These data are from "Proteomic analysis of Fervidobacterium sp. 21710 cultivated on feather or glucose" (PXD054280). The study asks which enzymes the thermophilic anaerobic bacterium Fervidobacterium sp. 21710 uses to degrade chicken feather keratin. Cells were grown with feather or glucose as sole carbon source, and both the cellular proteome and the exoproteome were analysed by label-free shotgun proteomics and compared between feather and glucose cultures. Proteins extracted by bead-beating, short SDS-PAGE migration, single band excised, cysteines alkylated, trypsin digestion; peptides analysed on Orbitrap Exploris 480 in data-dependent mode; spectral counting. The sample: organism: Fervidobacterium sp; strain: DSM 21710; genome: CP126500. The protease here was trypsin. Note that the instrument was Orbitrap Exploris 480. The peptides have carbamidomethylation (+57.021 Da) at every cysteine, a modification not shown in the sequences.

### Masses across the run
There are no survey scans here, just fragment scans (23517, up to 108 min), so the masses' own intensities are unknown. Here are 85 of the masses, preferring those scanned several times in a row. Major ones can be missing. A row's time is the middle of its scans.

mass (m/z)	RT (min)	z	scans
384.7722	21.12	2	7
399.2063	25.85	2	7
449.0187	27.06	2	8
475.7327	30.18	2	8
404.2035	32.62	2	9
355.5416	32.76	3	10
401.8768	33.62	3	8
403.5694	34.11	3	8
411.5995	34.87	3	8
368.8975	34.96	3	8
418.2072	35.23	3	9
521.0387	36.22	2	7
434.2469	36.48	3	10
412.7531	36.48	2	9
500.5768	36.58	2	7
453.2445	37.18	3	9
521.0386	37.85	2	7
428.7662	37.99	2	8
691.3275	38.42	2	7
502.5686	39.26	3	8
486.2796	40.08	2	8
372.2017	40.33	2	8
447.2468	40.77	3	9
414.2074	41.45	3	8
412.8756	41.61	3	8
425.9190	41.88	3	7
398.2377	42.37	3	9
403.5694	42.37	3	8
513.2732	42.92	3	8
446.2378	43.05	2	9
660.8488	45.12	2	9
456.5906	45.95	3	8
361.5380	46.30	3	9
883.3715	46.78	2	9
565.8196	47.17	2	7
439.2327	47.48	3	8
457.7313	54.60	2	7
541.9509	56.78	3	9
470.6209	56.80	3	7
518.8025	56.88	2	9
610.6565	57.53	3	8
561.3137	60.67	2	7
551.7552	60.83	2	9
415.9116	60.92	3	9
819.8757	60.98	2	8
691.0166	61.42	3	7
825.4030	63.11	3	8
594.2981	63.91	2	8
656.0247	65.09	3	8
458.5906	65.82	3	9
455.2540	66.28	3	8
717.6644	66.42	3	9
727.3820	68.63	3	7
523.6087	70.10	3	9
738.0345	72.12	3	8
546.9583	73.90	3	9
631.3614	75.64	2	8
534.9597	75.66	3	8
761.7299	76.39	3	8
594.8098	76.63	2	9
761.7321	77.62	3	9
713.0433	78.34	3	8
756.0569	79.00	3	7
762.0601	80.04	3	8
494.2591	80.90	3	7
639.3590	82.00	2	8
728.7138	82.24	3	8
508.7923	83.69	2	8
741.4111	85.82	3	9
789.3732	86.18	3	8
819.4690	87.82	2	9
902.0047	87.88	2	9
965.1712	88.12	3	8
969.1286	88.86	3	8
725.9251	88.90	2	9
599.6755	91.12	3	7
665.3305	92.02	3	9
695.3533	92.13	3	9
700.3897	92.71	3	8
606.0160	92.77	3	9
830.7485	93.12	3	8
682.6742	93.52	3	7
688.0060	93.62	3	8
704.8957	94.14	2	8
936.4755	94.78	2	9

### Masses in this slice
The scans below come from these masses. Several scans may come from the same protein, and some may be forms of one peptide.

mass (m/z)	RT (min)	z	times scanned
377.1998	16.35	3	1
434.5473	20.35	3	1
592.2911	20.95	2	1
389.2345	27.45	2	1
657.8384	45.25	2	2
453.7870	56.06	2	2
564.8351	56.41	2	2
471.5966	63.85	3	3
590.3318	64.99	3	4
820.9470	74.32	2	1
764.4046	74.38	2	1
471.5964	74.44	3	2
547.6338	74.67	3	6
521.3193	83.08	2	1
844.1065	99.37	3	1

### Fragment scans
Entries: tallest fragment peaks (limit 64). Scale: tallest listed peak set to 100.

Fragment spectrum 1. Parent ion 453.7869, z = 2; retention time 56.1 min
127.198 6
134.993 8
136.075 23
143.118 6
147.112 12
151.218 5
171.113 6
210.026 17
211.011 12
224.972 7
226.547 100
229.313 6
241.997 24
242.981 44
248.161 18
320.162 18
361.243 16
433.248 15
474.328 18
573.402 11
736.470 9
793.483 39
Hits:
- IGYVLLTK 0.99
Source protein: Peptidase S41 (ENT72_06135, A0A172T4F4, Fervidobacterium pennivorans)
Fragment assignments: 136.075 (imm(Y)) | 143.118 (a2) | 147.112 (y1) | 171.113 (b2) | 248.161 (y2) | 320.162 (internal GYV) | 361.243 (y3) | 433.248 (b4) | 474.328 (y4) | 573.402 (y5) | 736.470 (y6) | 793.483 (y7)

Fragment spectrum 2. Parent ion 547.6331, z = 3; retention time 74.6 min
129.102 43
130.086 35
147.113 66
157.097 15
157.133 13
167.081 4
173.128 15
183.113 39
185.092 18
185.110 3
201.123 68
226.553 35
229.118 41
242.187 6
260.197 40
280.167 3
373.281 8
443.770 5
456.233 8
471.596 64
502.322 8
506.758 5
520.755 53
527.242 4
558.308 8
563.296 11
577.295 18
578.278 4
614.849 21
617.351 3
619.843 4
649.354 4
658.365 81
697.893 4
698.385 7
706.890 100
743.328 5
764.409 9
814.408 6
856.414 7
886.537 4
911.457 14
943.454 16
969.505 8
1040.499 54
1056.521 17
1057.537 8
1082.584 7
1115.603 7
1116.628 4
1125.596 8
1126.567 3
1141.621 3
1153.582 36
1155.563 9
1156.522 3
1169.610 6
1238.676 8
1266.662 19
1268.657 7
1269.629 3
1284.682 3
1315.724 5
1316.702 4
Hits:
- LDPSINDRLDEILK 0.99
Source protein: Thiamine ABC transporter substrate-binding protein (ENU12_00340, A0A7V4CLC8, Fervidobacterium pennivorans)
Fragment assignments: 129.102 (y1-H2O) | 130.086 (y1-NH3) | 147.113 (y1) | 157.097 (internal PS-CO) | 167.081 (internal PS-H2O) | 185.092 (internal PS) | 201.123 (a2) | 229.118 (b2) | 242.187 (y2-H2O) | 260.197 (y2) | 373.281 (y3) | 443.770 (y7 2+) | 456.233 (b8 2+) | 471.596 (y12 3+) | 502.322 (y4) | 558.308 (y9 2+) | 614.849 (y10 2+) | 617.351 (y5) | 649.354 (y11-H2O 2+) | 658.365 (y11 2+) | 706.890 (y12 2+) | 764.409 (y13 2+) | 886.537 (y7) | 911.457 (b8) | 1115.603 (y9) | 1315.724 (y11)

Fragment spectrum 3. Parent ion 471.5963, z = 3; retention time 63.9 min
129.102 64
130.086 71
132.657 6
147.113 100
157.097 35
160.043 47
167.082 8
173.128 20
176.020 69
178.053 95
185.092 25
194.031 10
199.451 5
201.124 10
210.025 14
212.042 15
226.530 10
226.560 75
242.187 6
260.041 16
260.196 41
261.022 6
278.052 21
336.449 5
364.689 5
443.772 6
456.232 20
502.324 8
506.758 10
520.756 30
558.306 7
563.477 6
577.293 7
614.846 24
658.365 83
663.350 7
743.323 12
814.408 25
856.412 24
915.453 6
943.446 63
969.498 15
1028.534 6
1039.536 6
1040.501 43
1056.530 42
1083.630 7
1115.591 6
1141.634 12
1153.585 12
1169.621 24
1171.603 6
Compared with scan 2, this peptide measures about 228.11 Da lighter. Shared peaks include scan 2's y1, y2, y4, y7 2+, y9 2+, y10 2+ and y11 2+.
Hits:
- PSINDRLDEILK 0.99
Source protein: Thiamine ABC transporter substrate-binding protein (ENU12_00340, A0A7V4CLC8, Fervidobacterium pennivorans)
Fragment assignments: 129.102 (y1-H2O) | 130.086 (y1-NH3) | 147.113 (y1) | 157.097 (a2) | 167.082 (b2-H2O) | 173.128 (internal SI-CO) | 185.092 (b2) | 201.124 (internal SI) | 242.187 (y2-H2O) | 260.196 (y2) | 443.772 (y7 2+) | 456.232 (b8 2+) | 502.324 (y4) | 520.756 (b9 2+) | 558.306 (y9 2+) | 577.293 (b10 2+) | 614.846 (y10 2+) | 658.365 (y11 2+) | 1040.501 (b9) | 1153.585 (b10)

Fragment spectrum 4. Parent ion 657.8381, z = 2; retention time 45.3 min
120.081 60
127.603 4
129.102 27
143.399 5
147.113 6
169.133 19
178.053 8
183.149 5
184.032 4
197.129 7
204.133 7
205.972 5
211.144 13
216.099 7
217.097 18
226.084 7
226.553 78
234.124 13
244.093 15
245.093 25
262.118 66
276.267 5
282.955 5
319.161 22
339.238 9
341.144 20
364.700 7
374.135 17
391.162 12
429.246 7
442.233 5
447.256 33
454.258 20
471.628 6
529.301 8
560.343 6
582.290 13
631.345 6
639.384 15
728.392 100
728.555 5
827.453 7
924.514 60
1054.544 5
Hits:
- FNEPVPNELQK 0.99
Source protein: Peptidase S41 (ENT72_06135, A0A172T4F4, Fervidobacterium pennivorans)
Fragment assignments: 120.081 (imm(F)) | 129.102 (y1-H2O) | 147.113 (y1) | 169.133 (internal PV-CO) | 197.129 (internal PV) | 216.099 (internal NE-CO) | 226.084 (internal NE-H2O) | 234.124 (a2) | 244.093 (internal NE) | 245.093 (b2-NH3) | 262.118 (b2) | 341.144 (internal NEP) | 364.700 (y6 2+) | 374.135 (b3-NH3) | 391.162 (b3) | 582.290 (internal PNELQ) | 631.345 (y5) | 728.392 (y6) | 827.453 (y7) | 924.514 (y8)

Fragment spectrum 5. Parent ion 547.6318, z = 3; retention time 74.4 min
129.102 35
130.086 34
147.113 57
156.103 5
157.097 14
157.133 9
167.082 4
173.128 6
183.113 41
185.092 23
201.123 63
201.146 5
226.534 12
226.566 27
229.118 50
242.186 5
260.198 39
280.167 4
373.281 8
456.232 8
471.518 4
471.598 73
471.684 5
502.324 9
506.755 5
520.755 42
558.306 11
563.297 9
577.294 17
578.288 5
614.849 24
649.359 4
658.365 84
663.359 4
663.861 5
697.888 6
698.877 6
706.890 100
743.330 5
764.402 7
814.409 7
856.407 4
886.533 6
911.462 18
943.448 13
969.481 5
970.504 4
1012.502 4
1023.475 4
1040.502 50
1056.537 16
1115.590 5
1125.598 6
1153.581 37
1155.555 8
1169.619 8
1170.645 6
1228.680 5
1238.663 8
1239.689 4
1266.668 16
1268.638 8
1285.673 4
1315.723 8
The same precursor as scan 2 and at about the same time. Recurring here: scan 2's y7, y9 2+, y10 2+, y11, y11 2+, y12 2+, y12 3+ and y13 2+.
Hits:
- LDPSINDRLDEILK 0.99
Source protein: Thiamine ABC transporter substrate-binding protein (ENU12_00340, A0A7V4CLC8, Fervidobacterium pennivorans)
Fragment assignments: 129.102 (y1-H2O) | 130.086 (y1-NH3) | 147.113 (y1) | 157.097 (internal PS-CO) | 167.082 (internal PS-H2O) | 185.092 (internal PS) | 201.123 (a2) | 229.118 (b2) | 242.186 (y2-H2O) | 260.198 (y2) | 373.281 (y3) | 456.232 (b8 2+) | 471.598 (y12 3+) | 502.324 (y4) | 558.306 (y9 2+) | 614.849 (y10 2+) | 649.359 (y11-H2O 2+) | 658.365 (y11 2+) | 697.888 (y12-H2O 2+) | 706.890 (y12 2+) | 764.402 (y13 2+) | 886.533 (y7) | 911.462 (b8) | 1228.680 (y10) | 1315.723 (y11)

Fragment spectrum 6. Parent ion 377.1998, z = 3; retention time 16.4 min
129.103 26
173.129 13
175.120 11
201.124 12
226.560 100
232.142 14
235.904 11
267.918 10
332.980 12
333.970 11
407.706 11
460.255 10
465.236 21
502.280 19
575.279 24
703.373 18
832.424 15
Hits:
- ISPEKDVEGR 0.99
Source protein: Bifunctional protein FolD (folD, A0A7V4KES5, Fervidobacterium pennivorans)
Fragment assignments: 173.129 (a2) | 175.120 (y1) | 201.124 (b2) | 232.142 (y2) | 407.706 (y7-H2O 2+) | 460.255 (y4) | 465.236 (y8 2+) | 575.279 (y5) | 703.373 (y6) | 832.424 (y7)

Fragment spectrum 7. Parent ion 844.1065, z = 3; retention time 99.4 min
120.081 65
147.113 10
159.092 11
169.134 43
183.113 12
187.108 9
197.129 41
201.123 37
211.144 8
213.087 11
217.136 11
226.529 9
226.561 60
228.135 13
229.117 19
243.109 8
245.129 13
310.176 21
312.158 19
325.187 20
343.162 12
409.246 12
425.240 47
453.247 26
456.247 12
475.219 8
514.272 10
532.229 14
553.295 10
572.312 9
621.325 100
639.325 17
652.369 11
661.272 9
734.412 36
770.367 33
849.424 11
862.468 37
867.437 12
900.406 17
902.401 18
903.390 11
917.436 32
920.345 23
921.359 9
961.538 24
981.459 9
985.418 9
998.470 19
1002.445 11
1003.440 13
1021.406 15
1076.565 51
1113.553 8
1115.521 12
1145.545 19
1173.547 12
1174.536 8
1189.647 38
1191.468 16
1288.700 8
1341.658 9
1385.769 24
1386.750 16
Hits:
- EVPLNQWMFPVIDVQLPDVYK 0.99
Source protein: Thiamine ABC transporter substrate-binding protein (ENU12_00340, A0A7V4CLC8, Fervidobacterium pennivorans)
Fragment assignments: 120.081 (imm(F)) | 147.113 (y1) | 159.092 (imm(W)) | 169.134 (internal VP-CO) | 197.129 (internal VP) | 201.123 (a2) | 211.144 (internal PL) | 213.087 (internal PD) | 228.135 (internal LN) | 229.117 (b2) | 243.109 (internal NQ) | 245.129 (internal FP) | 310.176 (y2) | 312.158 (internal PDV) | 325.187 (internal PLN) | 343.162 (internal DVQ) | 409.246 (y3) | 425.240 (internal PVID) | 453.247 (internal PLNQ) | 456.247 (internal IDVQ) | 475.219 (internal PDVY) | 553.295 (b5) | 621.325 (y5) | 639.325 (internal PLNQW) | 652.369 (internal PVIDVQ) | 734.412 (y6) | 770.367 (internal PLNQWM) | 849.424 (b7-H2O) | 862.468 (y7) | 867.437 (b7) | 961.538 (y8) | 981.459 (b8-NH3) | 998.470 (b8) | 1076.565 (y9) | 1145.545 (b9) | 1189.647 (y10) | 1288.700 (y11) | 1341.658 (b11) | 1385.769 (y12)
Probably mixed in: M(ox)LNVGDWDAIIIGLTGSDEPQGGR, charge 3, m/z 844.08; its peaks: 514.272 (y5) | 902.401 (y9) | 1003.440 (y10) | 1173.547 (y12)

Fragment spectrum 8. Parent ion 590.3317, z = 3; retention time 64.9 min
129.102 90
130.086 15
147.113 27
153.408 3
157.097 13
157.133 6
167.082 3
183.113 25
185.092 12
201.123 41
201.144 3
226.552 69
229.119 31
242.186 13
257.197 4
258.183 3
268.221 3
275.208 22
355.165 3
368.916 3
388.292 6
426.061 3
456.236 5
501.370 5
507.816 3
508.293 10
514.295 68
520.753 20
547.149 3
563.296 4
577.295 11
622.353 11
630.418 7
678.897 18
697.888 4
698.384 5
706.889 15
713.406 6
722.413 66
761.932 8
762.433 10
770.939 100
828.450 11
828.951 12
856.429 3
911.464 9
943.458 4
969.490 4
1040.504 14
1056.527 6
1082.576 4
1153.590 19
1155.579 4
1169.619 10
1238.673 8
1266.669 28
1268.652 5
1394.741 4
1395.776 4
Against scan 2, this peptide measures about 128.10 Da heavier. Recurring here: scan 2's b2, b8, b8 2+ and y1. Moved by the same mass, divided by the ion's charge: scan 2's y2 to 388.292 (y3 here), y3 to 501.370 (y4 here), y4 to 630.418 (y5 here), y7 2+ to 507.816 (y8 2+ here), y9 2+ to 622.353 (y10 2+ here).
Hits:
- LDPSINDRLDEILKK 0.99
Source protein: Thiamine ABC transporter substrate-binding protein (ENU12_00340, A0A7V4CLC8, Fervidobacterium pennivorans)
Fragment assignments: 129.102 (y1-H2O) | 130.086 (y1-NH3) | 147.113 (y1) | 157.097 (internal PS-CO) | 167.082 (internal PS-H2O) | 185.092 (internal PS) | 201.123 (a2) | 229.119 (b2) | 242.186 (internal LK) | 257.197 (y2-H2O) | 258.183 (y2-NH3) | 275.208 (y2) | 388.292 (y3) | 456.236 (b8 2+) | 501.370 (y4) | 507.816 (y8 2+) | 514.295 (y13 3+) | 622.353 (y10 2+) | 630.418 (y5) | 678.897 (y11 2+) | 713.406 (y12-H2O 2+) | 722.413 (y12 2+) | 761.932 (y13-H2O 2+) | 762.433 (y13-NH3 2+) | 770.939 (y13 2+) | 828.450 (y14 2+) | 828.951 (y14 2+ iso1) | 911.464 (b8)

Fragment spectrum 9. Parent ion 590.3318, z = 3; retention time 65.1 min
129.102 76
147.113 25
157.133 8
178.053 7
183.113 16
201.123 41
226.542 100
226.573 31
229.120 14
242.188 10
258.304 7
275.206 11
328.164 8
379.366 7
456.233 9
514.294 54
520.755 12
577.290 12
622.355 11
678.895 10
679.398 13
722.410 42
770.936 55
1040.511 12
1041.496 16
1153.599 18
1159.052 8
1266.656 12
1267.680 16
Same precursor as scan 8 and at about the same time. Shared peaks include scan 8's b8 2+, y1, y2, y10 2+, y11 2+, y12 2+, y13 2+ and y13 3+.
Hits:
- LDPSINDRLDEILKK 0.99
Source protein: Thiamine ABC transporter substrate-binding protein (ENU12_00340, A0A7V4CLC8, Fervidobacterium pennivorans)
Fragment assignments: 129.102 (y1-H2O) | 147.113 (y1) | 201.123 (a2) | 229.120 (b2) | 275.206 (y2) | 456.233 (b8 2+) | 514.294 (y13 3+) | 622.355 (y10 2+) | 678.895 (y11 2+) | 679.398 (y11 2+ iso1) | 722.410 (y12 2+) | 770.936 (y13 2+)

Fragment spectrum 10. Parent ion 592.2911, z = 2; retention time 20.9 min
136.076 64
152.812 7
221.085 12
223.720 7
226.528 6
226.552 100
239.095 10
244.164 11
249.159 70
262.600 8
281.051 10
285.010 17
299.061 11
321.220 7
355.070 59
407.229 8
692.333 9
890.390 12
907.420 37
Hits:
- YISQGNNYPK 0.90
Source protein: Peptidase S41 (ENT72_06135, A0A172T4F4, Fervidobacterium pennivorans)
Fragment assignments: 136.076 (imm(Y)) | 244.164 (y2) | 249.159 (a2) | 407.229 (y3) | 692.333 (y6) | 890.390 (y8-NH3) | 907.420 (y8)

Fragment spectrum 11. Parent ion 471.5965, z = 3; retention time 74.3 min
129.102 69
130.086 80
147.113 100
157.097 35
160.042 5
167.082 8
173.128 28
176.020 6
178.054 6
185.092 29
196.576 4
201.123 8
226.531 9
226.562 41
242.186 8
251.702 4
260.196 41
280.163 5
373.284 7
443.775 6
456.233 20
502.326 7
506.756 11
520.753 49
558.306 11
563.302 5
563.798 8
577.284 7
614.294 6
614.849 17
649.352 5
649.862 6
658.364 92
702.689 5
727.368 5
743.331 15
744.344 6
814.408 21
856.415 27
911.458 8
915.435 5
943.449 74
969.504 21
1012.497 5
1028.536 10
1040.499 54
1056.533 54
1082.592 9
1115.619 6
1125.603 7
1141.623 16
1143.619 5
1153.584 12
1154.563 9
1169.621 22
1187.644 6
Same precursor as scan 3, but 10 min later. The peaks in common include scan 3's b10, y1, y2, y4, y7 2+, y9 2+, y10 2+ and y11 2+.
Hits:
- PSINDRLDEILK 0.99
Source protein: Thiamine ABC transporter substrate-binding protein (ENU12_00340, A0A7V4CLC8, Fervidobacterium pennivorans)
Fragment assignments: 129.102 (y1-H2O) | 130.086 (y1-NH3) | 147.113 (y1) | 157.097 (a2) | 167.082 (b2-H2O) | 173.128 (internal SI-CO) | 185.092 (b2) | 201.123 (internal SI) | 242.186 (y2-H2O) | 260.196 (y2) | 280.163 (b3-H2O) | 373.284 (y3) | 443.775 (y7 2+) | 456.233 (b8 2+) | 502.326 (y4) | 520.753 (b9 2+) | 558.306 (y9 2+) | 614.849 (y10 2+) | 658.364 (y11 2+) | 911.458 (b8) | 1040.499 (b9) | 1153.584 (b10)

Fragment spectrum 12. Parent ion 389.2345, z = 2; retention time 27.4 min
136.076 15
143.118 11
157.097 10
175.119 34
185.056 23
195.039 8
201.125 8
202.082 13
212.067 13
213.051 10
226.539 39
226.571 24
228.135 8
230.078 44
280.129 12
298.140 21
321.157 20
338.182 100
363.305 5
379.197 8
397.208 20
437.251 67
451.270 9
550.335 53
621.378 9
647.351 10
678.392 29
Hits:
- VGAVIYR 0.99
Source protein: PDZ domain-containing protein (ENT78_06805, A0A7V4KDK9, Fervidobacterium pennivorans)
Fragment assignments: 136.076 (imm(Y)) | 157.097 (b2) | 175.119 (y1) | 228.135 (b3) | 321.157 (y2-NH3) | 338.182 (y2) | 451.270 (y3) | 550.335 (y4) | 621.378 (y5) | 678.392 (y6)

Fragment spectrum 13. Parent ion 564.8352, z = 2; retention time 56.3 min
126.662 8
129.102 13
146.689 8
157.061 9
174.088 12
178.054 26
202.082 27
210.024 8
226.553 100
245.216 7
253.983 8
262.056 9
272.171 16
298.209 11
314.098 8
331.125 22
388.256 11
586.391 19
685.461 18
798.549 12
Hits:
- NSEIVVVAIGK 0.99
Source protein: Bifunctional protein FolD (folD, A0A7V4KES5, Fervidobacterium pennivorans)
Fragment assignments: 129.102 (y1-H2O) | 174.088 (a2) | 202.082 (b2) | 314.098 (b3-NH3) | 331.125 (b3) | 388.256 (y4) | 586.391 (y6) | 685.461 (y7) | 798.549 (y8)

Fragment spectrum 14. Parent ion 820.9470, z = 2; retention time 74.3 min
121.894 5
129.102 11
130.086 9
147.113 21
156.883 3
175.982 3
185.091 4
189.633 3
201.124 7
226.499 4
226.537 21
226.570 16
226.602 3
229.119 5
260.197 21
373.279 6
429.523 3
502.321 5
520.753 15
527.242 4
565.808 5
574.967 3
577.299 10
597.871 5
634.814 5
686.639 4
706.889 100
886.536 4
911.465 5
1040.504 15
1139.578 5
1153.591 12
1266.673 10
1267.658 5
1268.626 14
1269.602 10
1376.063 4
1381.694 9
Same neutral mass as scan 2, in a different charge state and at about the same time. Recurring here: that scan's b2, b8, y1, y2, y3, y4, y7 and y12 2+.
Hits:
- LDPSINDRLDEILK 0.99
Source protein: Thiamine ABC transporter substrate-binding protein (ENU12_00340, A0A7V4CLC8, Fervidobacterium pennivorans)
Fragment assignments: 129.102 (y1-H2O) | 130.086 (y1-NH3) | 147.113 (y1) | 185.091 (internal PS) | 201.124 (a2) | 229.119 (b2) | 260.197 (y2) | 373.279 (y3) | 502.321 (y4) | 634.814 (b11 2+) | 706.889 (y12 2+) | 886.536 (y7) | 911.465 (b8) | 1139.578 (b10) | 1268.626 (b11) | 1381.694 (b12)

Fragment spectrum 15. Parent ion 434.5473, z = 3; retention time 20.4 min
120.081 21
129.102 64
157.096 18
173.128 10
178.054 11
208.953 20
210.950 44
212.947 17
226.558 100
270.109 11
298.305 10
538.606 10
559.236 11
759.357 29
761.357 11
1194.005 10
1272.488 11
Hits:
- GVDATVTVCHSR 0.90
Source protein: Bifunctional protein FolD (folD, A0A7V4KES5, Fervidobacterium pennivorans)
Fragment assignments: 129.102 (a2) | 157.096 (b2) | 559.236 (y4) | 759.357 (y6)

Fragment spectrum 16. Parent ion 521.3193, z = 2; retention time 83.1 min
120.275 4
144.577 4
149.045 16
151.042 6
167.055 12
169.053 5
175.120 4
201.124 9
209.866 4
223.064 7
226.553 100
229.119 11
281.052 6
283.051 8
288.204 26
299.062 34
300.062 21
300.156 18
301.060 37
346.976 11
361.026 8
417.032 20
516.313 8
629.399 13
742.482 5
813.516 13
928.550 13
Hits:
- IDALILDLR 0.98
Source protein: Peptidase S41 (ENT72_06135, A0A172T4F4, Fervidobacterium pennivorans)
Fragment assignments: 175.120 (y1) | 201.124 (a2) | 229.119 (b2) | 288.204 (y2) | 300.156 (b3) | 516.313 (y4) | 629.399 (y5) | 742.482 (y6) | 813.516 (y7) | 928.550 (y8)

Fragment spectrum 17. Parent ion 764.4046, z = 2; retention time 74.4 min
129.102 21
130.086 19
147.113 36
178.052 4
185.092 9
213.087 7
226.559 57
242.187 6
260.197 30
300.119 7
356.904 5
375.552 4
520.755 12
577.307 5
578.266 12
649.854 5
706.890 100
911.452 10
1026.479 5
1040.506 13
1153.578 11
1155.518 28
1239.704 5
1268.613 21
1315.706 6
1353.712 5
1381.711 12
Relative to scan 5, the neutral mass is about 113.08 Da lighter. The peaks in common include scan 5's y1, y2, y11 and y12 2+.
Hits:
- DPSINDRLDEILK 0.99
Source protein: Thiamine ABC transporter substrate-binding protein (ENU12_00340, A0A7V4CLC8, Fervidobacterium pennivorans)
Fragment assignments: 129.102 (y1-H2O) | 130.086 (y1-NH3) | 147.113 (y1) | 185.092 (a2) | 213.087 (b2) | 242.187 (y2-H2O) | 260.197 (y2) | 300.119 (b3) | 578.266 (b10 2+) | 649.854 (y11-NH3 2+) | 706.890 (y12 2+) | 911.452 (b8) | 1026.479 (b9) | 1155.518 (b10) | 1268.613 (b11) | 1315.706 (y11) | 1381.711 (b12)

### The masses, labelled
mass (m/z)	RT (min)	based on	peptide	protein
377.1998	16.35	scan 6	ISPEKDVEGR	folD
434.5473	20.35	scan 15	GVDATVTVCHSR	folD
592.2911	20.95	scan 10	YISQGNNYPK	Peptidase S41 (A0A172T4F4)
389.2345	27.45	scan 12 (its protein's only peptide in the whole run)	VGAVIYR	PDZ domain-containing protein (A0A7V4KDK9) (rests on one peptide)
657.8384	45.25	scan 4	FNEPVPNELQK	Peptidase S41 (A0A172T4F4)
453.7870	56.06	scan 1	IGYVLLTK	Peptidase S41 (A0A172T4F4)
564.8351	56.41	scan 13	NSEIVVVAIGK	folD
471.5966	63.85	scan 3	PSINDRLDEILK	Thiamine ABC transporter substrate-binding protein (A0A7V4CLC8)
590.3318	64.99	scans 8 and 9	LDPSINDRLDEILKK	Thiamine ABC transporter substrate-binding protein (A0A7V4CLC8)
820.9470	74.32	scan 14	LDPSINDRLDEILK	Thiamine ABC transporter substrate-binding protein (A0A7V4CLC8)
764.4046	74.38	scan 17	DPSINDRLDEILK	Thiamine ABC transporter substrate-binding protein (A0A7V4CLC8)
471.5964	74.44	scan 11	PSINDRLDEILK	Thiamine ABC transporter substrate-binding protein (A0A7V4CLC8)
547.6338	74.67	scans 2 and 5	LDPSINDRLDEILK	Thiamine ABC transporter substrate-binding protein (A0A7V4CLC8)
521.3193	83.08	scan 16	IDALILDLR	Peptidase S41 (A0A172T4F4)
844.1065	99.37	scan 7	EVPLNQWMFPVIDVQLPDVYK	Thiamine ABC transporter substrate-binding protein (A0A7V4CLC8)

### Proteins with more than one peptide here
- Scans 1, 4, 10 and 16: 4 peptides of Peptidase S41 (ENT72_06135, A0A172T4F4, Fervidobacterium pennivorans). These scans cover residues 201-219, 229-237 and 275-284 of its 407 residues.
- Scans 2, 3, 5, 7, 8, 9, 11, 14 and 17: 5 peptides of Thiamine ABC transporter substrate-binding protein (ENU12_00340, A0A7V4CLC8, Fervidobacterium pennivorans). These scans cover residues 275-295 and 306-320 of its 327 residues.
- Scans 6, 13 and 15: 3 peptides of Bifunctional protein FolD (folD, A0A7V4KES5, Fervidobacterium pennivorans). These scans cover residues 104-113, 172-183 and 193-203 of its 273 residues.